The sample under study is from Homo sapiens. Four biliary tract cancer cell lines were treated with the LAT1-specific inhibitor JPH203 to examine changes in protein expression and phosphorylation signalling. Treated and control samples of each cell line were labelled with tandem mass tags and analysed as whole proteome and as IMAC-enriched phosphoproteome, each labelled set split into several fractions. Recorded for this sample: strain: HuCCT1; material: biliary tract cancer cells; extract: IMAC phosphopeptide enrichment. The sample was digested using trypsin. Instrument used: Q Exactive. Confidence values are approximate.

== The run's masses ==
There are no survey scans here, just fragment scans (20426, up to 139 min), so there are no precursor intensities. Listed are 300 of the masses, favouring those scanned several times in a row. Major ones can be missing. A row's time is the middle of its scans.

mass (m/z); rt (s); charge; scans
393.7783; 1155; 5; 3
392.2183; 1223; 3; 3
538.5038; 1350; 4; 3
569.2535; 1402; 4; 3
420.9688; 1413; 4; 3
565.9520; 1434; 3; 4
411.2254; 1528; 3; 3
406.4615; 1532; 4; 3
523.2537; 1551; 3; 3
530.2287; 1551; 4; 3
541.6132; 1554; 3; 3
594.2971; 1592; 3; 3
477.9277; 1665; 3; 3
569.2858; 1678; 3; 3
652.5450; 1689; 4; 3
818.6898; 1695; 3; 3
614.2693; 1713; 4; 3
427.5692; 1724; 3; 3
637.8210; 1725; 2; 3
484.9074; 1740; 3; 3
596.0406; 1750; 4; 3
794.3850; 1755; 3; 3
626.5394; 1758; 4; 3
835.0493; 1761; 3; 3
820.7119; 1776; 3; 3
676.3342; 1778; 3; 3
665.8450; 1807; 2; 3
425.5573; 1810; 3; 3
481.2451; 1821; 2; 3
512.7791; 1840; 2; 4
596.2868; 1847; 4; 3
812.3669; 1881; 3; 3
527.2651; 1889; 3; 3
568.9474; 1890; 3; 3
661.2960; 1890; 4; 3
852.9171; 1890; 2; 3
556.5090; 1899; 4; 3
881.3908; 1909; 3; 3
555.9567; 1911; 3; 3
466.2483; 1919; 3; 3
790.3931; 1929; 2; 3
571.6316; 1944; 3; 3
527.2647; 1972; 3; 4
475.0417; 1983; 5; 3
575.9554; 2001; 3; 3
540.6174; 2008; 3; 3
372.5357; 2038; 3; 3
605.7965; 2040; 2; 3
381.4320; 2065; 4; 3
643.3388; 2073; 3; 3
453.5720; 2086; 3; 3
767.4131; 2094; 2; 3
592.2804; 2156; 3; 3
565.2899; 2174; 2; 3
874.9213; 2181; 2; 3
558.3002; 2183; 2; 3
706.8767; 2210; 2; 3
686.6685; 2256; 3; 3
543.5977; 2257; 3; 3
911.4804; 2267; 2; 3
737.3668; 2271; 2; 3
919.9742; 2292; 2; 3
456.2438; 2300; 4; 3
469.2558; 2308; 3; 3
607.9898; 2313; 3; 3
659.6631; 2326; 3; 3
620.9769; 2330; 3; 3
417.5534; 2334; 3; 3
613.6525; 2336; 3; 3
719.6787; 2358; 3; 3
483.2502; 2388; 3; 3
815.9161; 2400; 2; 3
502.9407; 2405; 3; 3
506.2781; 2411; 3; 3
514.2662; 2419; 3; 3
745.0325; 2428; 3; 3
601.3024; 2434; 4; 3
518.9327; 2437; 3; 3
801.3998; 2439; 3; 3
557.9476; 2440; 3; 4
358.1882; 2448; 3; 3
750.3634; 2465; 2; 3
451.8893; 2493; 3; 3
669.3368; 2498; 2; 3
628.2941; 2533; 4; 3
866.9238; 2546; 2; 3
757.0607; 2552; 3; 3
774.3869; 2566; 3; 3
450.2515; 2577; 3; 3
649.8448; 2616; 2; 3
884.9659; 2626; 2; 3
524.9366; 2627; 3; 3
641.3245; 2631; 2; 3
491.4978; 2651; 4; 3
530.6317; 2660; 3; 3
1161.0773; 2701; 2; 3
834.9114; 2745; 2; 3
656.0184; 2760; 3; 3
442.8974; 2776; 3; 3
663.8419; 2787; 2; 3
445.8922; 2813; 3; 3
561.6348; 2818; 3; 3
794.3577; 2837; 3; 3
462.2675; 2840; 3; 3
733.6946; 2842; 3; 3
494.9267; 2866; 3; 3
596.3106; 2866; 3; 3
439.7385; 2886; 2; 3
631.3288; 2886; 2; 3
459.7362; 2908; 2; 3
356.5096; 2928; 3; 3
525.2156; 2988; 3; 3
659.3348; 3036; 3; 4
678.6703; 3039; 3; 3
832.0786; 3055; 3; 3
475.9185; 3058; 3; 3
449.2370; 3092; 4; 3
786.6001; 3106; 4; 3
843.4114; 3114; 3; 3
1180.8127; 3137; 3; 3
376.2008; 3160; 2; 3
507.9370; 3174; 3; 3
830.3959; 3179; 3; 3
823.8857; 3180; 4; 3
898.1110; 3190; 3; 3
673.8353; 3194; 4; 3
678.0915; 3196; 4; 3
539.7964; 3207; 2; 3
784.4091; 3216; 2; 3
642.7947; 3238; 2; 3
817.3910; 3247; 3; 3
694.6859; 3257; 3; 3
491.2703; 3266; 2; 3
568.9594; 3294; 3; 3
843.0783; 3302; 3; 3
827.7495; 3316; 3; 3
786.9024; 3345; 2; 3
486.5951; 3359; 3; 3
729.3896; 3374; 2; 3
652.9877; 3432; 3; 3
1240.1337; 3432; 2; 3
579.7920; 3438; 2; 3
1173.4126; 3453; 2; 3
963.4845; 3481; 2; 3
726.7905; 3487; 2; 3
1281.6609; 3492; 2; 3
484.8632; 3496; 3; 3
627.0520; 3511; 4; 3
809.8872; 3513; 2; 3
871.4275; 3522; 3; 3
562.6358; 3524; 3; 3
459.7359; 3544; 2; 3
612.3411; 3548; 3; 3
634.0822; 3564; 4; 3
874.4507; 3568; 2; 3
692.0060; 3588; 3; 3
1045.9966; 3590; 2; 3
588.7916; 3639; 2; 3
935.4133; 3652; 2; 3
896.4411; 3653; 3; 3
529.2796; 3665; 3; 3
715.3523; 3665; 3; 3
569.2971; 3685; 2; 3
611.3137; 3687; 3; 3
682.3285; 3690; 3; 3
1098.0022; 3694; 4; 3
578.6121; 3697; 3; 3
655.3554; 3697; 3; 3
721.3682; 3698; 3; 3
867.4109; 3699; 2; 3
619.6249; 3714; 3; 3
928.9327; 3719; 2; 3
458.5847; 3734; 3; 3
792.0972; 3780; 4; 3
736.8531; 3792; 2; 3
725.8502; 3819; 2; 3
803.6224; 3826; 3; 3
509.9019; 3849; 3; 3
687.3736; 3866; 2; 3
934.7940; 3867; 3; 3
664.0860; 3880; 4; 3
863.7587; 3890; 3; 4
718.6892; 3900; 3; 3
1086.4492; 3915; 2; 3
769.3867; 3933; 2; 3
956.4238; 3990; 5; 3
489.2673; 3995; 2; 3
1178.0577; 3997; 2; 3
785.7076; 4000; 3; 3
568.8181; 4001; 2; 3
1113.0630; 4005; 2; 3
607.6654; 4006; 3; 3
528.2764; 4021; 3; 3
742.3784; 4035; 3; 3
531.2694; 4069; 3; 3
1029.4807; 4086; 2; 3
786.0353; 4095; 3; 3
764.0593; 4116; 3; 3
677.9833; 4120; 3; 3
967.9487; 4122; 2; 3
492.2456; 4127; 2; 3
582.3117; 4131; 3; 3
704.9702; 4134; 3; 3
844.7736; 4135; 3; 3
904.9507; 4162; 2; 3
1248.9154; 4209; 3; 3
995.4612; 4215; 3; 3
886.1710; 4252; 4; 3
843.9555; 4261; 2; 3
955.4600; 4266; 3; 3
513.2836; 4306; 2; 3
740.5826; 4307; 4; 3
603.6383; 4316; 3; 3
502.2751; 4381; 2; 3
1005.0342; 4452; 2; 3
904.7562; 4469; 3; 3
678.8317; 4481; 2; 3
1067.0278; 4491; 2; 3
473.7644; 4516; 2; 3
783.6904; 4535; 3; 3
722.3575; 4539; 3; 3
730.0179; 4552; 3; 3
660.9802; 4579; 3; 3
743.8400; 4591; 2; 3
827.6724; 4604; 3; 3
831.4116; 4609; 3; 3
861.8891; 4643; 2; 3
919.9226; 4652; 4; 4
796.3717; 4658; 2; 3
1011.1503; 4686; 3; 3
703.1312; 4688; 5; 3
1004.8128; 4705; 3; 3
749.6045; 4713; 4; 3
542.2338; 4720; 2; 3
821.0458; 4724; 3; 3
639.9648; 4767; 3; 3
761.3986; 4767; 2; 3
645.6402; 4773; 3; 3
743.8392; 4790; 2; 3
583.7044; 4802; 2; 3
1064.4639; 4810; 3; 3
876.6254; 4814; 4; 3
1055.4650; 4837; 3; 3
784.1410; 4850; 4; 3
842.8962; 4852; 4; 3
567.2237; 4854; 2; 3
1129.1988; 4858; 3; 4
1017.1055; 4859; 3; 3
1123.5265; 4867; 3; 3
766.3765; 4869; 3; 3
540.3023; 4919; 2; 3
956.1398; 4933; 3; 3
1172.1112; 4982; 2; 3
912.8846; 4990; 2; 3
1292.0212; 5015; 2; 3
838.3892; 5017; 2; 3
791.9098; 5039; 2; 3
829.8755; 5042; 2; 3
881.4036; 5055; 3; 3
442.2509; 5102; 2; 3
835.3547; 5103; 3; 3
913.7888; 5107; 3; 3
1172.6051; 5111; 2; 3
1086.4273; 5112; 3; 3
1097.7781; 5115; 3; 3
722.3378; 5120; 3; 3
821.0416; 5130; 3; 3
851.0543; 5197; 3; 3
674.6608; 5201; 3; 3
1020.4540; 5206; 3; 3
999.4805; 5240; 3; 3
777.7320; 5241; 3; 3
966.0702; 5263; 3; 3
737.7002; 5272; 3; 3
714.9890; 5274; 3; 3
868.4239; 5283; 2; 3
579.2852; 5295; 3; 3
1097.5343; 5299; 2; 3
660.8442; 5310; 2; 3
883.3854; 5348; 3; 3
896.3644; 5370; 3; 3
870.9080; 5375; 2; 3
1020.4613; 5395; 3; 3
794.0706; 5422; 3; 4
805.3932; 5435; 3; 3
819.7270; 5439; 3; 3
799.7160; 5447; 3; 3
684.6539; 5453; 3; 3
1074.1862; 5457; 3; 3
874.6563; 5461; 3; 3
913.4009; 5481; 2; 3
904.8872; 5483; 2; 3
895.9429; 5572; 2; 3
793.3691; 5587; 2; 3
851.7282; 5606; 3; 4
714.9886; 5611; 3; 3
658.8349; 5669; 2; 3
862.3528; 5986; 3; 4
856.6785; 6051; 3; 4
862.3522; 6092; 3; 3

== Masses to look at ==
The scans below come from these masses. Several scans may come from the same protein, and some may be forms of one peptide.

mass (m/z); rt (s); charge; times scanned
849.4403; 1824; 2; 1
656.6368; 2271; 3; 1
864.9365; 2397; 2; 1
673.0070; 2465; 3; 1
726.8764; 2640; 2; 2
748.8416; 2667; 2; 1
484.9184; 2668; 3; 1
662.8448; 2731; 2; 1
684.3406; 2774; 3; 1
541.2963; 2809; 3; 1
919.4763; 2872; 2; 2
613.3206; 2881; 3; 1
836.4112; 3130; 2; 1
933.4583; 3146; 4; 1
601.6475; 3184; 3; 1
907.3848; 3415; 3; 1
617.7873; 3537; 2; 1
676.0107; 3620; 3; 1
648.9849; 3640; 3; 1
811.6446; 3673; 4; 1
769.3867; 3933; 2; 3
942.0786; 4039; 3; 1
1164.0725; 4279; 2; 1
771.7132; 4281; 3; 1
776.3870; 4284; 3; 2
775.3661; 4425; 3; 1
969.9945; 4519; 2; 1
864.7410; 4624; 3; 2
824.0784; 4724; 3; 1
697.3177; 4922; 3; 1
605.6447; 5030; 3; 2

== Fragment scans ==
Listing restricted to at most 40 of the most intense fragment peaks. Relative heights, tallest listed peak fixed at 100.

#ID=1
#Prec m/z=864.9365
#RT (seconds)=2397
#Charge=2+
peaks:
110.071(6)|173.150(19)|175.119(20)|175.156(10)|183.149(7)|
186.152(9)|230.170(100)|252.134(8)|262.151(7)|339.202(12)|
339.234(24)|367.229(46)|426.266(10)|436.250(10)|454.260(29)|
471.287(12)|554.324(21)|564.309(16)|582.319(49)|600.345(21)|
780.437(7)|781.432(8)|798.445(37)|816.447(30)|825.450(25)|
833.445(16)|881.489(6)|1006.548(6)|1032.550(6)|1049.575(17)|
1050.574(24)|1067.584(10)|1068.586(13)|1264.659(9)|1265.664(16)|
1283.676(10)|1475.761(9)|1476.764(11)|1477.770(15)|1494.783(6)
Plausible peptides:
- [TMT6plex]-HSQPAT[Phospho]PTPLQSR - confident, 98%
Annotation: 230.170 = cleaved tag, 582.319 = b_3, 367.229 = b_1, 798.445 = y_7, 454.260 = b_2, 339.234 = a_1, 600.345 = y_5, 554.324 = a_3, 175.119 = y_1, 1049.575 = y_10-H3PO4, 833.445 = b_6-H3PO4, 564.309 = b_3-H2O, 339.202 = internal PLQ, 426.266 = a_2, 436.250 = b_2-H2O, 1264.659 = y_12-H3PO4, 780.437 = y_7-H2O, 262.151 = y_2, 881.489 = y_8-H3PO4, 110.071 = H immonium

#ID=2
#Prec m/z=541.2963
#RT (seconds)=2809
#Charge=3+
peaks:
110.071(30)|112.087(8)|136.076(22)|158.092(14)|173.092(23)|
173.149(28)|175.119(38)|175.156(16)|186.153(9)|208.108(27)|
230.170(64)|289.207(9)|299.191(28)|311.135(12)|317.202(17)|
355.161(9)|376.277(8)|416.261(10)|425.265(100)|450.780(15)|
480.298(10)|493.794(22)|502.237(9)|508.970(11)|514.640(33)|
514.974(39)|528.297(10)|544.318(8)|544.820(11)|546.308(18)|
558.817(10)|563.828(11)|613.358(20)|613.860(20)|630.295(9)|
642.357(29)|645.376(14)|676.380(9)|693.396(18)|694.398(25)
Plausible peptides:
- [TMT6plex]-S[Phospho]PK[TMT6plex]EPEQLR - likely, 70%
- anything else - unlikely, 30%
Annotation: 230.170 = cleaved tag, 175.119 = y_1, 642.357 = y_5, 613.860 = y_8^2 isotope, 613.358 = y_8^2, 158.092 = y_1-NH3, 416.261 = y_3, 112.087 = R-NH3 immonium

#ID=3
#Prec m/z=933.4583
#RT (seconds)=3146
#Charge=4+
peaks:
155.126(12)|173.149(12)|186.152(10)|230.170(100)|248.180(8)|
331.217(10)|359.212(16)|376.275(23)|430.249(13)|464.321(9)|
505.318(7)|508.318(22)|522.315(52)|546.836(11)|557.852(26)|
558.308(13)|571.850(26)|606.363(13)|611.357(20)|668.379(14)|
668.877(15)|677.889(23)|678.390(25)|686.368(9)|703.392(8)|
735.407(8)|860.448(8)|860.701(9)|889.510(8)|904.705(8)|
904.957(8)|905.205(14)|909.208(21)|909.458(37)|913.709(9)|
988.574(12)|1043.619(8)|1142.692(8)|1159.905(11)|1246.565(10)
Plausible peptides:
- [TMT6plex]-EAQQK[TMT6plex]VPDEEENEES[Phospho]DNEK[TMT6plex]ETEK[TMT6plex] - confident, 99%
Annotation: 230.170 = cleaved tag, 522.315 = b_5^2, 571.850 = b_6^2, 678.390 = b_8^2 isotope, 677.889 = b_8^2, 376.275 = y_1, 611.357 = y_6^2, 359.212 = b_1, 668.877 = y_7^2 isotope, 668.379 = y_7^2, 558.308 = b_3, 606.363 = y_3, 430.249 = b_2, 546.836 = y_5^2, 331.217 = a_1, 686.368 = b_4, 735.407 = y_4, 1142.692 = b_6, 1043.619 = b_5, 505.318 = y_2

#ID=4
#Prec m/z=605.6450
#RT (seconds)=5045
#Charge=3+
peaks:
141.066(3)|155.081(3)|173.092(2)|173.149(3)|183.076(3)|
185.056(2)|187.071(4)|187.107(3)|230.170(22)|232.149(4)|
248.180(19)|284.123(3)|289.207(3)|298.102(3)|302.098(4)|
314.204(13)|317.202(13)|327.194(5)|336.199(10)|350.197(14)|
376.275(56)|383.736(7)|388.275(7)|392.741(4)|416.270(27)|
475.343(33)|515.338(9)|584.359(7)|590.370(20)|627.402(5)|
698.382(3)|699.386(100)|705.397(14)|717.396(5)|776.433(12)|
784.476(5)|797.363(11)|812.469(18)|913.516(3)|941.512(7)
Plausible peptides:
- [TMT6plex]-SVVS[Phospho]DLEADDVK[TMT6plex] - confident, 99%
Annotation: 699.386 = b_5-H3PO4, 376.275 = y_1, 475.343 = y_2, 416.270 = b_2, 230.170 = cleaved tag, 590.370 = y_3, 812.469 = b_6-H3PO4, 705.397 = y_4, 317.202 = b_1, 776.433 = y_5, 797.363 = b_5, 515.338 = b_3, 388.275 = a_2, 584.359 = b_4-H3PO4, 941.512 = b_7-H3PO4, 187.071 = internal AD, 302.098 = internal ADD, 289.207 = a_1

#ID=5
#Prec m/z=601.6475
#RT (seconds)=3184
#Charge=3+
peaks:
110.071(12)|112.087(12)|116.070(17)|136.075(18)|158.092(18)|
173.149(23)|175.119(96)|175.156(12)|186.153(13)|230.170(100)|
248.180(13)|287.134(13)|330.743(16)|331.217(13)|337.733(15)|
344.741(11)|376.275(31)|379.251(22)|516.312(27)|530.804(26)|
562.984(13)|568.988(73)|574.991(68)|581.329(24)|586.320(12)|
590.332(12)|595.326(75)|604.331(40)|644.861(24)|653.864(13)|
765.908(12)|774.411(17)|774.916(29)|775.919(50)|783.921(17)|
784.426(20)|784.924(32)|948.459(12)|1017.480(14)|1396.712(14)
Plausible peptides:
- [TMT6plex]-TK[TMT6plex]S[Phospho]SSEEVLER - confident, 98%
Annotation: 230.170 = cleaved tag, 175.119 = y_1, 595.326 = b_7-H3PO4^2, 568.988 = p-H3PO4^3, 516.312 = y_4, 530.804 = b_6-H3PO4^2, 644.861 = b_8-H3PO4^2, 379.251 = b_3-H3PO4^2, 158.092 = y_1-NH3, 1017.480 = y_9-H3PO4, 287.134 = y_2-NH3, 331.217 = b_1, 948.459 = y_8, 112.087 = R-NH3 immonium, 344.741 = b_2^2

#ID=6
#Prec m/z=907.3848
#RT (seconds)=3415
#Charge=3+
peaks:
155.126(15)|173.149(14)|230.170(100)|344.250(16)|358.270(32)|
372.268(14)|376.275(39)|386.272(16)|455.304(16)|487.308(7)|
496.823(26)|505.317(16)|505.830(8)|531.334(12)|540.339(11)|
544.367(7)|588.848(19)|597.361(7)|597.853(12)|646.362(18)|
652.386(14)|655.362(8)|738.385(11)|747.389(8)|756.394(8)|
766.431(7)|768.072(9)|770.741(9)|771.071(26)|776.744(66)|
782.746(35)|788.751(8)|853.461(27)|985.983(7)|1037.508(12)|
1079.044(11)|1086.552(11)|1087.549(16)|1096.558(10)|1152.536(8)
Plausible peptides:
- [TMT6plex]-RK[TMT6plex]PS[Phospho]T[Phospho]S[Phospho]DDS[Phospho]DSNFEK[TMT6plex] - probable, 90%
Annotation: 230.170 = cleaved tag, 376.275 = y_1, 853.461 = y_5, 505.317 = y_2, 455.304 = b_4-H3PO4^2, 386.272 = b_1, 652.386 = y_3, 372.268 = b_2^2, 1037.508 = y_7-H3PO4, 1152.536 = y_8-H3PO4, 487.308 = y_2-H2O, 766.431 = y_4

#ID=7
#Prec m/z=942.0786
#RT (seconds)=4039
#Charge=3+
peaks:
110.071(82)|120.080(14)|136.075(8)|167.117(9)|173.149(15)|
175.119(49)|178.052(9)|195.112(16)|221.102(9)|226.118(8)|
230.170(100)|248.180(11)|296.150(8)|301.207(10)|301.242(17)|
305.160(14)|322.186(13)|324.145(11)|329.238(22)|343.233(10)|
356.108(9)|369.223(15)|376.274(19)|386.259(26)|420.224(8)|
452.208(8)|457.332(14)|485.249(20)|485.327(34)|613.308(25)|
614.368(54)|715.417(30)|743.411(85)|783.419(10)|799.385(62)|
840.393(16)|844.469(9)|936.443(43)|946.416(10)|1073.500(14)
Plausible peptides:
- [TMT6plex]-VGVEEPS[Phospho]EEDQNEHHWQYFR - confident, 99%
Annotation: 230.170 = cleaved tag, 743.411 = b_5, 110.071 = H immonium, 799.385 = y_5, 614.368 = b_4, 175.119 = y_1, 936.443 = y_6, 485.327 = b_3, 715.417 = a_5, 386.259 = b_2, 613.308 = y_4, 329.238 = b_1, 485.249 = y_3, 301.242 = a_1, 120.080 = F immonium, 1073.500 = y_7, 305.160 = y_2-NH3, 457.332 = a_3, 322.186 = y_2, 324.145 = internal HW, 136.075 = Y immonium, 296.150 = internal HW-CO

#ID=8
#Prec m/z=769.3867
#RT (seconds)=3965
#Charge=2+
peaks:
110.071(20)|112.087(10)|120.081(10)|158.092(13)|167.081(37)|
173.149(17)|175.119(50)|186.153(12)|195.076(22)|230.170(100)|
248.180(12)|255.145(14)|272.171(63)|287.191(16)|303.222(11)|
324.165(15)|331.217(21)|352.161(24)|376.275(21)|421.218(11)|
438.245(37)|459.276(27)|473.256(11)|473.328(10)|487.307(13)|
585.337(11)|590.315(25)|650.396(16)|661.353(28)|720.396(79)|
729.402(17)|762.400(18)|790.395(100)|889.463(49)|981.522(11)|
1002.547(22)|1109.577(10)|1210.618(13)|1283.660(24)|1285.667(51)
Plausible peptides:
- [TMT6plex]-TQMAEVLPS[Phospho]PR - confident, 99%
Annotation: 790.395 = b_5, 230.170 = cleaved tag, 720.396 = p-H3PO4^2, 272.171 = y_2, 175.119 = y_1, 889.463 = b_6, 438.245 = y_4-H3PO4, 661.353 = b_4, 459.276 = b_2, 590.315 = b_3, 1002.547 = b_7, 331.217 = b_1, 762.400 = a_5, 650.396 = y_6-H3PO4, 255.145 = y_2-NH3, 158.092 = y_1-NH3, 303.222 = a_1, 981.522 = y_9-H3PO4, 1109.577 = y_10-H3PO4, 112.087 = R-NH3 immonium

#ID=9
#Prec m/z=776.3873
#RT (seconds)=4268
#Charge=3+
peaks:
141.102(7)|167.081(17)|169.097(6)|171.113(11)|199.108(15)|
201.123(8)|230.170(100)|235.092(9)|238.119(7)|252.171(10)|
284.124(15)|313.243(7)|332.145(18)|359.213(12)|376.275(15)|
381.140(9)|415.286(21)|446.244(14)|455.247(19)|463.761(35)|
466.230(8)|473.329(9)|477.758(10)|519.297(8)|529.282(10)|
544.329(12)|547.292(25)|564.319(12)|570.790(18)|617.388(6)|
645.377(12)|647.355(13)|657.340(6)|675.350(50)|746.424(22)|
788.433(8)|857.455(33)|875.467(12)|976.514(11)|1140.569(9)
Plausible peptides:
- [TMT6plex]-ESTQLS[Phospho]PADLTEGK[TMT6plex]PTD - confident, 99%
Annotation: 230.170 = cleaved tag, 675.350 = b_4, 857.455 = b_6-H3PO4, 547.292 = b_3, 746.424 = y_5, 332.145 = y_3, 284.124 = internal PAD, 446.244 = b_2, 647.355 = a_4, 544.329 = internal EGK[TMT6plex], 645.377 = internal TEGK[TMT6plex], 359.213 = b_1, 875.467 = y_6, 976.514 = y_7, 529.282 = b_3-H2O, 235.092 = y_2, 1140.569 = b_9-H3PO4, 519.297 = a_3, 788.433 = b_5, 657.340 = b_4-H2O

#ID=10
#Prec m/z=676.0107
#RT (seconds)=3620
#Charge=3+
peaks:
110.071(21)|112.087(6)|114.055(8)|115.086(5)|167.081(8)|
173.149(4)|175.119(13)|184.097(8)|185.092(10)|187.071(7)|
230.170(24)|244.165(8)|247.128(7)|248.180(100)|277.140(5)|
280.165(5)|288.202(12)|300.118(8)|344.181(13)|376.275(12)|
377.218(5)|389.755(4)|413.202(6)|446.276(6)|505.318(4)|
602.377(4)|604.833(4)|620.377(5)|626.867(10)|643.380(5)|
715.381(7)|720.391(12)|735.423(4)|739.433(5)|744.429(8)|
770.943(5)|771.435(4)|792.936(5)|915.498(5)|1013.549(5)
Plausible peptides: no reliable match

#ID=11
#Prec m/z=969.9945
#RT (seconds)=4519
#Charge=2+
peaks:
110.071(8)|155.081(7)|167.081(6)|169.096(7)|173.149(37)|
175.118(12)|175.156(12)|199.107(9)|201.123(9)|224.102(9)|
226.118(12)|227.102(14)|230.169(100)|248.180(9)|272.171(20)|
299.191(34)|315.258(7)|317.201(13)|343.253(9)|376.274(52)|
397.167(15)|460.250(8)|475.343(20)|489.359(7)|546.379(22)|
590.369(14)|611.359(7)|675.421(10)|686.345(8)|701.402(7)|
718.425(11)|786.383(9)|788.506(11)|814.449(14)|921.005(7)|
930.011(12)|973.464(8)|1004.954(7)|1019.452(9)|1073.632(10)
Plausible peptides:
- [TMT6plex]-S[Phospho]PQEDGVELEGLK[TMT6plex] - confident, 99%
Annotation: 230.169 = cleaved tag, 376.274 = y_1, 546.379 = y_3, 397.167 = b_1, 788.506 = y_5, 1073.632 = y_8, 675.421 = y_4, 921.005 = p-H3PO4^2, 489.359 = y_2

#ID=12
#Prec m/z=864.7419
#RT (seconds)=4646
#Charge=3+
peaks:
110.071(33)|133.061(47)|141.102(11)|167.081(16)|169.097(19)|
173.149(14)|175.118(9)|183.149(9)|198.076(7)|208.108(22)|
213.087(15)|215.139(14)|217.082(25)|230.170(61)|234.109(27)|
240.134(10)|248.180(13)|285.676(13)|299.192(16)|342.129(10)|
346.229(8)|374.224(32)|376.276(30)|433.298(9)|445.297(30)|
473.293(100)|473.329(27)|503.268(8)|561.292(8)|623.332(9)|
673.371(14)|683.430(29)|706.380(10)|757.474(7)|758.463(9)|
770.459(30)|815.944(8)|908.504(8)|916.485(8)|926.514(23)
Plausible peptides:
- [TMT6plex]-GSVPLSSS[Phospho]PPATHFPDETEITN - possible, 55%
- [TMT6plex]-GSVPLSS[Phospho]SPPATHFPDETEITN - unlikely, 25%
- anything else - unlikely, 20%
Annotation, taking the likeliest candidate: 473.293 = b_3, 230.170 = cleaved tag, 133.061 = y_1, 110.071 = H immonium, 374.224 = b_2, 445.297 = a_3, 770.459 = b_6, 683.430 = b_5, 234.109 = y_2, 217.082 = y_2-NH3, 926.514 = b_8-H3PO4, 169.097 = internal PA, 213.087 = internal PD, 215.139 = internal IT, 141.102 = internal PA-CO, 342.129 = internal PDE, 346.229 = a_2

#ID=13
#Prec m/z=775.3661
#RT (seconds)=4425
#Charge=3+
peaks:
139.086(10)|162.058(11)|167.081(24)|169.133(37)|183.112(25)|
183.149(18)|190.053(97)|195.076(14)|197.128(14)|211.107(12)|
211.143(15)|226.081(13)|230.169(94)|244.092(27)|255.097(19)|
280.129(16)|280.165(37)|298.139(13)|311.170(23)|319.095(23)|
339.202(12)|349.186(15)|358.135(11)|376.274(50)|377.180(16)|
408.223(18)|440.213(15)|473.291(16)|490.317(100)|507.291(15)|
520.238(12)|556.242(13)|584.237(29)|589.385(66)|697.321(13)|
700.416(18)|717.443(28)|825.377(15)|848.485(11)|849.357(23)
Plausible peptides:
- [Acetyl]-M[Oxidation]EVS[Phospho]PLQPVNENMQVNK[TMT6plex] - confident, 99%
Annotation: 490.317 = y_2, 190.053 = b_1, 230.169 = cleaved tag, 589.385 = y_3, 376.274 = y_1, 169.133 = internal PV-CO, 584.237 = b_5-H3PO4, 717.443 = y_4, 244.092 = internal NE, 311.170 = internal PVN, 319.095 = b_2, 255.097 = b_2-CH4SO, 183.149 = internal PL-CO, 700.416 = y_4-NH3, 473.291 = y_2-NH3, 440.213 = internal PVNE, 825.377 = b_7-H3PO4, 211.143 = internal PL, 197.128 = internal PV, 697.321 = b_6-H3PO4, 226.081 = internal NE-H2O, 339.202 = internal PLQ, 358.135 = internal NEN, 848.485 = y_5, 162.058 = a_1

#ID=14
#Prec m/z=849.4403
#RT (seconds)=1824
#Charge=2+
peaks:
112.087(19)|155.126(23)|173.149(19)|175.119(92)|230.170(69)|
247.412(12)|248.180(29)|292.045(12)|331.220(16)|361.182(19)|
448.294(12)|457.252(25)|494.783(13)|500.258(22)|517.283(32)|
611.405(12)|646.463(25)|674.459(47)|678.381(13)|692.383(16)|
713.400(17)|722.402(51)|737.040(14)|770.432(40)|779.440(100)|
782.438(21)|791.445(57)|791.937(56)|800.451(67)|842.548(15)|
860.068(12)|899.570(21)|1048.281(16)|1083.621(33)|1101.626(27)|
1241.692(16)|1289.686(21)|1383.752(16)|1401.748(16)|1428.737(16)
Plausible peptides:
- [TMT6plex]-SK[TMT6plex]PAGS[Phospho]DGERR - confident, 99%
Annotation: 175.119 = y_1, 230.170 = cleaved tag, 800.451 = p-H3PO4^2, 674.459 = b_2, 1083.621 = b_7-H3PO4, 517.283 = y_4, 646.463 = a_2, 500.258 = y_4-NH3, 899.570 = b_5, 112.087 = R-NH3 immonium, 713.400 = b_10-H3PO4^2, 331.220 = y_2, 842.548 = b_4

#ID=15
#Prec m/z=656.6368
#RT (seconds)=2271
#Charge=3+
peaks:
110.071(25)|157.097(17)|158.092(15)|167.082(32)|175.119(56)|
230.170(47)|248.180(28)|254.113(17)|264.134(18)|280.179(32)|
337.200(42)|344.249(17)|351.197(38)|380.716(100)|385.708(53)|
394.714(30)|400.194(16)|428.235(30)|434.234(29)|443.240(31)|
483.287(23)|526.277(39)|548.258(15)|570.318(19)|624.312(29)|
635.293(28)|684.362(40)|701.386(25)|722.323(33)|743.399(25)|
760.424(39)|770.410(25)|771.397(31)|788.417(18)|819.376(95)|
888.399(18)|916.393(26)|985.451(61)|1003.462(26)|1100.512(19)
Plausible peptides:
- [TMT6plex]-RNSNSPPS[Phospho]PSSMNQR - likely, 75%
- [TMT6plex]-RNSNS[Phospho]PPSPSSMNQR - unlikely, 25%
Annotation, taking the likeliest candidate: 819.376 = y_7, 985.451 = y_9-H3PO4, 175.119 = y_1, 385.708 = b_5-H2O^2, 230.170 = cleaved tag, 684.362 = b_4-NH3, 526.277 = b_8-H3PO4^2, 760.424 = a_5, 351.197 = b_4^2, 722.323 = y_6, 443.240 = b_6^2, 771.397 = b_5-NH3, 394.714 = b_5^2, 434.234 = b_6-H2O^2, 635.293 = y_5, 701.386 = b_4, 770.410 = b_5-H2O, 483.287 = b_2-NH3, 570.318 = b_3-NH3, 788.417 = b_5, 888.399 = y_8-H3PO4, 400.194 = y_3-NH3, 548.258 = y_4, 158.092 = y_1-NH3

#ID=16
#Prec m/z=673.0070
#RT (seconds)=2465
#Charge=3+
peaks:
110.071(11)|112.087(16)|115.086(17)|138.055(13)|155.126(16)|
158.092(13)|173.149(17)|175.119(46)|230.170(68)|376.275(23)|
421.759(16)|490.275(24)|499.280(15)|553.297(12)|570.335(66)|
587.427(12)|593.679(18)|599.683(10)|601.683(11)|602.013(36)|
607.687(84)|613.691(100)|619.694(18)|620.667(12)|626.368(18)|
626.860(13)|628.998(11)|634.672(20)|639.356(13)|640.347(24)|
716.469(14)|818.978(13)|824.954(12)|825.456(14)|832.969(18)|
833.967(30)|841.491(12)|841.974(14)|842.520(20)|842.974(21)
Plausible peptides:
- [TMT6plex]-K[TMT6plex]EGS[Phospho]PSRS[Phospho]PQGLR - probable, 95%
Annotation: 230.170 = cleaved tag, 570.335 = y_5, 175.119 = y_1, 640.347 = p-H3PO4^3, 490.275 = y_9-H3PO4^2, 842.520 = b_4-H3PO4, 112.087 = R-NH3 immonium, 421.759 = b_4-H3PO4^2, 716.469 = b_2, 639.356 = y_6-H3PO4, 158.092 = y_1-NH3, 587.427 = b_1

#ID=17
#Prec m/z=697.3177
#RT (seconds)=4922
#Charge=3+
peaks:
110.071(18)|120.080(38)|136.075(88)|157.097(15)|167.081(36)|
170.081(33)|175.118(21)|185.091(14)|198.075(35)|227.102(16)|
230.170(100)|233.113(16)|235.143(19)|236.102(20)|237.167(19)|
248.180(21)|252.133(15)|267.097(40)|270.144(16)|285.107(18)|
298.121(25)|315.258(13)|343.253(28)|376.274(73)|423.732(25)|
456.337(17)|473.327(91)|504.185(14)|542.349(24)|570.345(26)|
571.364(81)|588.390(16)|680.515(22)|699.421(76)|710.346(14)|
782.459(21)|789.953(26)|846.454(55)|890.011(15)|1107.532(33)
Plausible peptides:
- [TMT6plex]-ILDQM[Oxidation]PAT[Phospho]PSSPMYVD - possible, 50%
- [TMT6plex]-ILDQM[Oxidation]PATPSS[Phospho]PMYVD - unlikely, 20%
- [TMT6plex]-ILDQM[Oxidation]PATPSSPMY[Phospho]VD - unlikely, 10%
- [TMT6plex]-ILDQM[Oxidation]PATPS[Phospho]SPMYVD - unlikely, 5%
Annotation, taking the likeliest candidate: 230.170 = cleaved tag, 136.075 = Y immonium, 571.364 = b_3, 699.421 = b_4, 846.454 = b_5, 343.253 = b_1, 782.459 = b_5-CH4SO, 456.337 = b_2, 233.113 = y_2, 315.258 = a_1

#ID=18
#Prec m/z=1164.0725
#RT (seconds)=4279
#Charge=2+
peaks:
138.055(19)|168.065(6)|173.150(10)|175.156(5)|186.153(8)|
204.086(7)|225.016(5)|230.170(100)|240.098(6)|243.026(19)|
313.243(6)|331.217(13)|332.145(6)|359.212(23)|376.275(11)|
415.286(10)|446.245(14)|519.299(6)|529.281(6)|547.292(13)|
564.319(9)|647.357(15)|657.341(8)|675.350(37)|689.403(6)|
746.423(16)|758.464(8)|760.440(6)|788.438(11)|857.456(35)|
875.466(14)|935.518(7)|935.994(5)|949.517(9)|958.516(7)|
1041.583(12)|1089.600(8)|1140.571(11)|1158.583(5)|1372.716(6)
The same neutral mass as scan 9, in a different charge state and at about the same time. Shared peaks include that scan's b_1, b_2, b_3, b_4, b_5, y_3, y_5 and y_6.
Plausible peptides:
- [TMT6plex]-ESTQLS[Phospho]PADLTEGK[TMT6plex]PTD - confident, 99%
Annotation: 230.170 = cleaved tag, 675.350 = b_4, 857.456 = b_6-H3PO4, 359.212 = b_1, 746.423 = y_5, 647.357 = a_4, 446.245 = b_2, 875.466 = y_6, 547.292 = b_3, 331.217 = a_1, 1140.571 = b_9-H3PO4, 788.438 = b_5, 415.286 = internal GK[TMT6plex], 949.517 = b_14-H3PO4^2, 657.341 = b_4-H2O, 1089.600 = y_8, 519.299 = a_3, 529.281 = b_3-H2O, 332.145 = y_3, 689.403 = y_4, 760.440 = a_5, 1372.716 = y_11

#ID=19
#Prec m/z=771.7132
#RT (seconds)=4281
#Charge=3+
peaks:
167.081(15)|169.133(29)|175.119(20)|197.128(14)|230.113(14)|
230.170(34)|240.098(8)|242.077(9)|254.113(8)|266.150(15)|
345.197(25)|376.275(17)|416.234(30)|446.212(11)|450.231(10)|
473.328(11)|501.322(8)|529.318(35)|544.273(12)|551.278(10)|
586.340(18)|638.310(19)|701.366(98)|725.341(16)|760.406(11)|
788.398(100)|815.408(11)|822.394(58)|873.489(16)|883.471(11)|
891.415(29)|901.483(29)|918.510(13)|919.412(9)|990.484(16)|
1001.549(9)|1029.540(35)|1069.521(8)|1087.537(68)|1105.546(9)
Plausible peptides:
- [TMT6plex]-DALGDSLQVPVS[Phospho]PSSTTSSR - confident, 99%
Annotation: 788.398 = b_6, 701.366 = b_5, 1087.537 = y_11-H3PO4, 822.394 = y_8, 529.318 = b_3, 1029.540 = b_8, 230.170 = cleaved tag, 416.234 = b_2, 901.483 = b_7, 891.415 = y_9-H3PO4, 169.133 = internal VP-CO, 345.197 = b_1, 175.119 = y_1, 638.310 = y_6, 586.340 = b_4, 873.489 = a_7, 990.484 = y_10-H3PO4, 725.341 = y_7, 197.128 = internal VP, 544.273 = y_11-H3PO4^2, 883.471 = b_7-H2O, 760.406 = a_6, 446.212 = y_9-H3PO4^2, 815.408 = y_16-H3PO4^2, 551.278 = y_5, 450.231 = y_4, 1001.549 = a_8, 501.322 = a_3

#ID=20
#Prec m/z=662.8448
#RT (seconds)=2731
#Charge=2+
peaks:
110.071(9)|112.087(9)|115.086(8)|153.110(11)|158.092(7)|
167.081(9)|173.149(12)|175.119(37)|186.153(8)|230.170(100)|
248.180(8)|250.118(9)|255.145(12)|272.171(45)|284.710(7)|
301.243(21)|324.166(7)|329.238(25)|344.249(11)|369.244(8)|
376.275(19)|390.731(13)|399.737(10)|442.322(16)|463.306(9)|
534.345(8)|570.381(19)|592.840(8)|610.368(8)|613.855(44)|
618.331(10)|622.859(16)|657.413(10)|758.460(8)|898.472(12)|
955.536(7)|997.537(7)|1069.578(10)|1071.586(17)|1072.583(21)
Plausible peptides:
- [TMT6plex]-VLQSTQS[Phospho]PR - confident, 99%
Annotation: 230.170 = cleaved tag, 272.171 = y_2, 613.855 = p-H3PO4^2, 175.119 = y_1, 329.238 = b_1, 301.243 = a_1, 570.381 = b_3, 442.322 = b_2, 898.472 = y_8-H3PO4, 255.145 = y_2-NH3, 657.413 = b_4, 112.087 = R-NH3 immonium, 758.460 = b_5, 158.092 = y_1-NH3, 955.536 = b_7-H3PO4

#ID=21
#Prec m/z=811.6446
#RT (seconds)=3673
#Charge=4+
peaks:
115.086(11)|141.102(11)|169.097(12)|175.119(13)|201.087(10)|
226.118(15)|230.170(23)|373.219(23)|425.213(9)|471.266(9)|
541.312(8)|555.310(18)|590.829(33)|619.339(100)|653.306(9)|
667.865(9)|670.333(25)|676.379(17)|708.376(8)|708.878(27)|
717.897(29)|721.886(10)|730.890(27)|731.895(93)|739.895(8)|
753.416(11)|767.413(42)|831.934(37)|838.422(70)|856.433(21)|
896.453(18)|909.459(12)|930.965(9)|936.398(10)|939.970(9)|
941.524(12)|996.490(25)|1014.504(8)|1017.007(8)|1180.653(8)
Plausible peptides:
- [TMT6plex]-ISREPEPAAGPQAEESATVSAPAPMS[Phospho]PTR - confident, 98%
Annotation: 619.339 = b_10^2, 731.895 = b_12^2, 838.422 = y_8-H3PO4, 767.413 = b_13^2, 831.934 = b_14^2, 590.829 = b_9^2, 996.490 = y_10-H3PO4, 670.333 = y_6-H3PO4, 230.170 = cleaved tag, 373.219 = y_3, 896.453 = b_15^2, 555.310 = b_8^2, 226.118 = internal PQ, 175.119 = y_1, 909.459 = y_9-H3PO4, 941.524 = b_6, 169.097 = internal PA, 141.102 = internal PA-CO, 936.398 = y_8, 201.087 = internal AE, 471.266 = b_6^2, 667.865 = b_11^2, 930.965 = b_16-H2O^2, 939.970 = b_16^2, 1180.653 = b_9, 1017.007 = b_18-H2O^2

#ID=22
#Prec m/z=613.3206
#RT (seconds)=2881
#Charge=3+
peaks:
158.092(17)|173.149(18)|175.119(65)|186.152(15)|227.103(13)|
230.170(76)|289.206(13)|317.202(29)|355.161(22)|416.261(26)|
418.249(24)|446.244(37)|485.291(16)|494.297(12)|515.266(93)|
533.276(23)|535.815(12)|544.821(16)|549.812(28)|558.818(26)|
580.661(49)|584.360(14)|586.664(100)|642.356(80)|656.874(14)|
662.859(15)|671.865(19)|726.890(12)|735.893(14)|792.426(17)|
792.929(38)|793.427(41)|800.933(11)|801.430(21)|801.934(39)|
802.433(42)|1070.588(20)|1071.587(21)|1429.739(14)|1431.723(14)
Plausible peptides:
- [TMT6plex]-SES[Phospho]PK[TMT6plex]EPEQLR - confident, 99%
Annotation: 515.266 = b_3-H3PO4, 642.356 = y_5, 230.170 = cleaved tag, 175.119 = y_1, 580.661 = p-H3PO4^3, 446.244 = b_2, 317.202 = b_1, 549.812 = b_6-H3PO4^2, 416.261 = y_3, 418.249 = a_2, 355.161 = internal PEQ, 158.092 = y_1-NH3, 485.291 = b_5-H3PO4^2, 662.859 = b_8-H3PO4^2, 584.360 = internal PK[TMT6plex]E, 289.206 = a_1, 227.103 = internal EP, 726.890 = b_9-H3PO4^2

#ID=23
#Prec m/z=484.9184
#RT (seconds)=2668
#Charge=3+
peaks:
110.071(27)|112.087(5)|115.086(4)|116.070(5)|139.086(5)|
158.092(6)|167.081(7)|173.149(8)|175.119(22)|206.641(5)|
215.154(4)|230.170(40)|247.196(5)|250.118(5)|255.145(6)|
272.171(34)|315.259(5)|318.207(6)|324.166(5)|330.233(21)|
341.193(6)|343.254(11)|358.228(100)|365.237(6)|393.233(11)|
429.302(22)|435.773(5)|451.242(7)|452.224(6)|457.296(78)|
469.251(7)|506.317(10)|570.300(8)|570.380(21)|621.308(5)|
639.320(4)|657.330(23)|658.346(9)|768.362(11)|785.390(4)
Compared with scan 20, the neutral mass is about 128.06 Da heavier. Shared peaks include that scan's y_1 and y_2. Moved by the same mass: that scan's b_1 to 457.296 (b_2 here), b_2 to 570.380 (b_3 here).
Plausible peptides:
- [TMT6plex]-QVLQSTQS[Phospho]PR - confident, 98%
Annotation: 358.228 = b_1, 457.296 = b_2, 230.170 = cleaved tag, 272.171 = y_2, 657.330 = y_6-H3PO4, 429.302 = a_2, 175.119 = y_1, 330.233 = a_1, 570.380 = b_3, 570.300 = y_5-H3PO4, 469.251 = y_4-H3PO4, 341.193 = y_3-H3PO4, 255.145 = y_2-NH3, 158.092 = y_1-NH3, 112.087 = R-NH3 immonium, 785.390 = y_7-H3PO4

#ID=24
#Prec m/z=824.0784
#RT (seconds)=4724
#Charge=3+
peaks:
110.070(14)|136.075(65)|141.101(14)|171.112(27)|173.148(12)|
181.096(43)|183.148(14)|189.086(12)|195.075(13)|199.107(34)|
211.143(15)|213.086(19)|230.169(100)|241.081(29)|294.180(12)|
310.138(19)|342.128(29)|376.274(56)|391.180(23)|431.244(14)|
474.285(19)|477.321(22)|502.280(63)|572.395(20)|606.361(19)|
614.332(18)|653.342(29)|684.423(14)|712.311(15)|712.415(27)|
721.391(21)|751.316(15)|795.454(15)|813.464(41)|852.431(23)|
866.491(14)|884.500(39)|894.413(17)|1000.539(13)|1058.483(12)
Plausible peptides:
- [TMT6plex]-SNAPITAPT[Phospho]EVEVMDETK[TMT6plex] - confident, 99%
Annotation: 230.169 = cleaved tag, 502.280 = b_3, 376.274 = y_1, 813.464 = b_6, 884.500 = b_7, 712.415 = b_5, 852.431 = y_5, 477.321 = y_2, 721.391 = y_4, 606.361 = y_3, 474.285 = a_3, 795.454 = b_6-H2O, 866.491 = b_7-H2O, 431.244 = b_2, 684.423 = a_5

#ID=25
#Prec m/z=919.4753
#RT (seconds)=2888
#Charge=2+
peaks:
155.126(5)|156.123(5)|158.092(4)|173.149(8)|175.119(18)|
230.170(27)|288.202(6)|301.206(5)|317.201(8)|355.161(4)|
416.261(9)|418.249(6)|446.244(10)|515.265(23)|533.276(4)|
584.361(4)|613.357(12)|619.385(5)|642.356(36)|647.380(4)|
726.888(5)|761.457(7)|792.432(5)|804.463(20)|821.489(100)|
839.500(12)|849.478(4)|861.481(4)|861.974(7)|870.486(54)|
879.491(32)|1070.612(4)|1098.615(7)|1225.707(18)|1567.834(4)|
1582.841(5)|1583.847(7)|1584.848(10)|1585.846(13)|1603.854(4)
The same neutral mass as scan 22, at another charge and at about the same time. Recurring here: that scan's b_1, b_2, y_1, y_3 and y_5.
Plausible peptides:
- [TMT6plex]-SES[Phospho]PK[TMT6plex]EPEQLR - confident, 99%
Annotation: 870.486 = p-H3PO4^2, 642.356 = y_5, 230.170 = cleaved tag, 515.265 = b_3-H3PO4, 175.119 = y_1, 1225.707 = y_8, 613.357 = y_8^2, 446.244 = b_2, 416.261 = y_3, 317.201 = b_1, 1098.615 = b_6-H3PO4, 288.202 = y_2, 418.249 = a_2, 726.888 = b_9-H3PO4^2, 158.092 = y_1-NH3, 355.161 = internal PEQ, 584.361 = internal PK[TMT6plex]E

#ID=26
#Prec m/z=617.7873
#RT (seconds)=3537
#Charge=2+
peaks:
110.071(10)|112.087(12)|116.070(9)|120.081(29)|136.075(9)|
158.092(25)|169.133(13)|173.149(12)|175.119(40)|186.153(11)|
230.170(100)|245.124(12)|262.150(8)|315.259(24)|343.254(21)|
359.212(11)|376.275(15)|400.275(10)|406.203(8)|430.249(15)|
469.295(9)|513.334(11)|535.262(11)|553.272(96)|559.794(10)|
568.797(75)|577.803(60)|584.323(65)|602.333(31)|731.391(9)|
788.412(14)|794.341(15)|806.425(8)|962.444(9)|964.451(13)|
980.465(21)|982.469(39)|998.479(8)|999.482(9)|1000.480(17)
Plausible peptides:
- [TMT6plex]-LGS[Phospho]DFGSSR - confident, 99%
Annotation: 230.170 = cleaved tag, 553.272 = y_5, 568.797 = p-H3PO4^2, 584.323 = b_4-H3PO4, 175.119 = y_1, 120.081 = F immonium, 158.092 = y_1-NH3, 315.259 = a_1, 343.254 = b_1, 794.341 = y_8-H3PO4, 788.412 = b_6-H3PO4, 245.124 = y_2-NH3, 112.087 = R-NH3 immonium, 535.262 = y_5-H2O, 400.275 = b_2, 731.391 = b_5-H3PO4, 469.295 = b_3-H3PO4, 406.203 = y_4, 262.150 = y_2

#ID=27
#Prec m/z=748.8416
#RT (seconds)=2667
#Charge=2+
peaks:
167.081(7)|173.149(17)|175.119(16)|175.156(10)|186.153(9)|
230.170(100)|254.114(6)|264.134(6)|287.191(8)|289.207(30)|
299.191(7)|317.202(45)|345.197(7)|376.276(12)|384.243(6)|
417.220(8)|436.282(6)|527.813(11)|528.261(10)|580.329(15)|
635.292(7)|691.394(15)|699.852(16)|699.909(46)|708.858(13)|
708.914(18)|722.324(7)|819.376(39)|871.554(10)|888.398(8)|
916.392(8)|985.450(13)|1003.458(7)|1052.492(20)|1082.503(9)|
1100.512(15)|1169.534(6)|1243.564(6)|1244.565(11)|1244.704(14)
Plausible peptides:
- [TMT6plex]-SPPS[Phospho]PSSMNQR - probable, 85%
- [TMT6plex]-S[Phospho]PPSPSSMNQR - unlikely, 10%
Annotation, taking the likeliest candidate: 230.170 = cleaved tag, 317.202 = b_1, 819.376 = y_7, 289.207 = a_1, 175.119 = y_1, 699.852 = p-H3PO4^2, 580.329 = b_4-H3PO4, 985.450 = y_9-H3PO4, 1082.503 = y_10-H3PO4, 888.398 = y_8-H3PO4, 417.220 = y_3, 722.324 = y_6, 635.292 = y_5

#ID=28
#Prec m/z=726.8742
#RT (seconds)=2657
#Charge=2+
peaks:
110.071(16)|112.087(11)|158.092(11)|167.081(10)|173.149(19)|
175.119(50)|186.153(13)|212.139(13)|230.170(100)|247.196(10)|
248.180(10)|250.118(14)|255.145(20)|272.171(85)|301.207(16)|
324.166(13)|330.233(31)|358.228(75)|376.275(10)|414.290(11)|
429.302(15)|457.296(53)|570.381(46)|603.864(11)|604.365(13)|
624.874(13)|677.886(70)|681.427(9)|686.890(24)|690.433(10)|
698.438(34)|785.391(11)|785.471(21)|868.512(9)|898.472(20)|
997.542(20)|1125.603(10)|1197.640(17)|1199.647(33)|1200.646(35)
Same neutral mass as scan 23, in a different charge state and at about the same time. The peaks in common include scan 23's b_1, b_2, b_3, y_1 and y_2.
Plausible peptides:
- [TMT6plex]-QVLQSTQS[Phospho]PR - probable, 90%
- [TMT6plex]-QVLQST[Phospho]QSPR - unlikely, 10%
Annotation, taking the likeliest candidate: 230.170 = cleaved tag, 272.171 = y_2, 358.228 = b_1, 677.886 = p-H3PO4^2, 457.296 = b_2, 175.119 = y_1, 570.381 = b_3, 698.438 = b_4, 330.233 = a_1, 785.471 = b_5, 997.542 = b_7-NH3, 898.472 = y_8-H3PO4, 255.145 = y_2-NH3, 429.302 = a_2, 112.087 = R-NH3 immonium, 158.092 = y_1-NH3, 785.391 = y_7-H3PO4, 868.512 = b_6-H2O

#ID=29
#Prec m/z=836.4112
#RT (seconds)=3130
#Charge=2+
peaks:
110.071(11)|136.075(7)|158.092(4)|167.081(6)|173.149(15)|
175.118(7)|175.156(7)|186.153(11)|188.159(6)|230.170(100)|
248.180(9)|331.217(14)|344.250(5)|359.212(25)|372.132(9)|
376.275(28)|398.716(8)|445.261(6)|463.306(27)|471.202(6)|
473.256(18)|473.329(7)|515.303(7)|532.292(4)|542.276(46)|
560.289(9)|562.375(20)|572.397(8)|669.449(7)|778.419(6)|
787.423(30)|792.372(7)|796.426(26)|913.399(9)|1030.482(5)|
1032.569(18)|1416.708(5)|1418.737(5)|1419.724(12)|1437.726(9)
Plausible peptides:
- [TMT6plex]-ENS[Phospho]PC[Carbamidomethyl]NVVSK[TMT6plex] - confident, 99%
Annotation: 230.170 = cleaved tag, 542.276 = b_3-H3PO4, 787.423 = p-H3PO4^2, 376.275 = y_1, 463.306 = y_2, 359.212 = b_1, 562.375 = y_3, 473.256 = b_2, 1032.569 = y_7, 331.217 = a_1, 913.399 = b_6-H3PO4, 372.132 = internal PC[Carbamidomethyl]N, 471.202 = internal PC[Carbamidomethyl]NV, 445.261 = a_2

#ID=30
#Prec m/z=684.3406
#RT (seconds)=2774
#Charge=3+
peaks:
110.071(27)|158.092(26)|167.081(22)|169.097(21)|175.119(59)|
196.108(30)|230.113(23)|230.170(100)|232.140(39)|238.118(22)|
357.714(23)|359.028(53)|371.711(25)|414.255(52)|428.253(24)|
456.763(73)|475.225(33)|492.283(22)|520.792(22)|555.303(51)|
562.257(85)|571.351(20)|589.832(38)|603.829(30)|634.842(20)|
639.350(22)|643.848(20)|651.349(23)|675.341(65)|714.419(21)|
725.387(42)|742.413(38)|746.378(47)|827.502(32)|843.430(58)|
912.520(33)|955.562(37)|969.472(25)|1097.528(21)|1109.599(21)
Plausible peptides:
- [TMT6plex]-RAGGGGGLGAGSPALS[Phospho]GGQ[Deamidated]GR selected as M+1 - likely, 70%
- [TMT6plex]-RAGGGGGLGAGS[Phospho]PALSGGQGR selected as M+2 - unlikely, 20%
Annotation, taking the likeliest candidate: 230.170 = cleaved tag, 456.763 = b_9^2, 175.119 = y_1, 555.303 = b_12-H2O^2, 725.387 = b_7-NH3, 232.140 = y_2, 742.413 = b_7, 475.225 = y_5, 912.520 = b_9, 603.829 = b_13-H2O^2, 158.092 = y_1-NH3, 969.472 = y_11-H3PO4, 371.711 = b_7^2, 428.253 = b_8^2, 651.349 = p-H3PO4^3, 492.283 = b_10^2, 520.792 = b_11^2, 238.118 = y_5^2, 639.350 = b_14-H2O^2, 1109.599 = b_12-H2O, 1097.528 = y_13-H3PO4, 169.097 = internal PA, 714.419 = a_7, 571.351 = b_4

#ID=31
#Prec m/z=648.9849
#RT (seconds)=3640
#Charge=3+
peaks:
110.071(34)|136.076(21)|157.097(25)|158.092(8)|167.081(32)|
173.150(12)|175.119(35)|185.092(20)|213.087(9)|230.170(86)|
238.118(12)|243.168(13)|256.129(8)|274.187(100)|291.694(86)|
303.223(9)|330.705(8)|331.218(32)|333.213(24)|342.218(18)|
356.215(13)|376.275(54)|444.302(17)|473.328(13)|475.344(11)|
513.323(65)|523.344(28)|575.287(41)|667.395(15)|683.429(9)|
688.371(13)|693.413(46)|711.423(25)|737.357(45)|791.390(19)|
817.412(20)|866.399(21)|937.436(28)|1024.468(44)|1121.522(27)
Plausible peptides:
- [TMT6plex]-TEDLEATS[Phospho]EHFK[TMT6plex] - possible, 60%
- [TMT6plex]-TEDLEAT[Phospho]SEHFK[TMT6plex] - possible, 40%
Annotation, taking the likeliest candidate: 230.170 = cleaved tag, 376.275 = y_1, 575.287 = b_3, 110.071 = H immonium, 331.218 = b_1, 523.344 = y_2, 817.412 = b_5, 688.371 = b_4, 303.223 = a_1, 330.705 = y_3^2

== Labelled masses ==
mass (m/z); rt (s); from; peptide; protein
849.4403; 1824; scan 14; [TMT6plex]-SK[TMT6plex]PAGS[Phospho]DGERR; HNRNPUL2
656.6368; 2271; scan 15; [TMT6plex]-RNSNSPPS[Phospho]PSSMNQR (site uncertain); IRF2BP2
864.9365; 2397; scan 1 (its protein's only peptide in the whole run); [TMT6plex]-HSQPAT[Phospho]PTPLQSR; PDLIM7 (rests on one peptide)
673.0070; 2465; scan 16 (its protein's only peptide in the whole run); [TMT6plex]-K[TMT6plex]EGS[Phospho]PSRS[Phospho]PQGLR; SOWAHB (rests on one peptide)
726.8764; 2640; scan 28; [TMT6plex]-QVLQSTQS[Phospho]PR (site uncertain); PALM2AKAP2
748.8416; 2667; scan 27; [TMT6plex]-SPPS[Phospho]PSSMNQR (site uncertain); IRF2BP2
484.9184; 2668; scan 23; [TMT6plex]-QVLQSTQS[Phospho]PR; PALM2AKAP2
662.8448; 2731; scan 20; [TMT6plex]-VLQSTQS[Phospho]PR; PALM2AKAP2
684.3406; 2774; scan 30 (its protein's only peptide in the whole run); [TMT6plex]-RAGGGGGLGAGSPALS[Phospho]GGQ[Deamidated]GR selected as M+1 (modification uncertain); RAB12 (rests on one peptide)
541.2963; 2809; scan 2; [TMT6plex]-S[Phospho]PK[TMT6plex]EPEQLR (uncertain); HNRNPA1 (or a close relative), if the peptide is right
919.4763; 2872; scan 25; [TMT6plex]-SES[Phospho]PK[TMT6plex]EPEQLR; HNRNPA1 (or a close relative)
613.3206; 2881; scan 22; [TMT6plex]-SES[Phospho]PK[TMT6plex]EPEQLR; HNRNPA1 (or a close relative)
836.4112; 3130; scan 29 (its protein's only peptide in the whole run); [TMT6plex]-ENS[Phospho]PC[Carbamidomethyl]NVVSK[TMT6plex]; SNAP23 (rests on one peptide)
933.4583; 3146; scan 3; [TMT6plex]-EAQQK[TMT6plex]VPDEEENEES[Phospho]DNEK[TMT6plex]ETEK[TMT6plex]; TOP2A
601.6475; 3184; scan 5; [TMT6plex]-TK[TMT6plex]S[Phospho]SSEEVLER; SLC9A7
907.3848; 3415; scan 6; [TMT6plex]-RK[TMT6plex]PS[Phospho]T[Phospho]S[Phospho]DDS[Phospho]DSNFEK[TMT6plex]; TOP2A
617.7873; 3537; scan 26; [TMT6plex]-LGS[Phospho]DFGSSR; IRF2BP2
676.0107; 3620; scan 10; unlabelled; -
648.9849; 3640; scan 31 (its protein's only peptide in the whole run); [TMT6plex]-TEDLEATS[Phospho]EHFK[TMT6plex] (site uncertain); VAMP8 (rests on one peptide)
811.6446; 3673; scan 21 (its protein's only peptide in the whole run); [TMT6plex]-ISREPEPAAGPQAEESATVSAPAPMS[Phospho]PTR; SCNM1 (rests on one peptide)
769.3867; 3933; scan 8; [TMT6plex]-TQMAEVLPS[Phospho]PR; TOP2A
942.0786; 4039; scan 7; [TMT6plex]-VGVEEPS[Phospho]EEDQNEHHWQYFR; SLC9A7
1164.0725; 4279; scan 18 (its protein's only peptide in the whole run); [TMT6plex]-ESTQLS[Phospho]PADLTEGK[TMT6plex]PTD; NSUN2 (rests on one peptide)
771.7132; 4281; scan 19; [TMT6plex]-DALGDSLQVPVS[Phospho]PSSTTSSR; PALM2AKAP2
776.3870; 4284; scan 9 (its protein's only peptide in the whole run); [TMT6plex]-ESTQLS[Phospho]PADLTEGK[TMT6plex]PTD; NSUN2 (rests on one peptide)
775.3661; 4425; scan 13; [Acetyl]-M[Oxidation]EVS[Phospho]PLQPVNENMQVNK[TMT6plex]; TOP2A
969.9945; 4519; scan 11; [TMT6plex]-S[Phospho]PQEDGVELEGLK[TMT6plex]; TOP2A
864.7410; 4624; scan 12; [TMT6plex]-GSVPLSSS[Phospho]PPATHFPDETEITN (uncertain); TOP2A, if the peptide is right
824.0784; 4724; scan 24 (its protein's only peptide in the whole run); [TMT6plex]-SNAPITAPT[Phospho]EVEVMDETK[TMT6plex]; CSNK1G3 (rests on one peptide)
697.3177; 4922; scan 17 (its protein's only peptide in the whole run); [TMT6plex]-ILDQM[Oxidation]PAT[Phospho]PSSPMYVD (site uncertain); MAP2K4 (rests on one peptide)
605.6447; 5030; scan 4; [TMT6plex]-SVVS[Phospho]DLEADDVK[TMT6plex]; TOP2A

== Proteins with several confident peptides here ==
- Scans 3, 4, 6, 8, 11 and 13: 6 peptides of DNA topoisomerase 2-alpha (TOP2A, P11388). These scans cover residues 1-17, 1092-1114, 1205-1215, 1247-1259, 1374-1385 and 1466-1480 of its 1531 residues. Scan 12 may belong here too.
- Scans 5 and 7: 2 peptides of Sodium/hydrogen exchanger 7 (SLC9A7, Q96T83). These scans cover residues 539-558 and 691-701 of its 725 residues.
- Scans 15, 26 and 27: 3 peptides of Interferon regulatory factor 2-binding protein 2 (IRF2BP2, Q7Z5L9). These scans cover residues 129-137 and 453-467 of its 587 residues.
- Scans 19, 20, 23 and 28: 3 peptides of PALM2-AKAP2 fusion protein (PALM2AKAP2, Q9Y2D5). These scans cover residues 372-391 and 972-981 of its 1103 residues.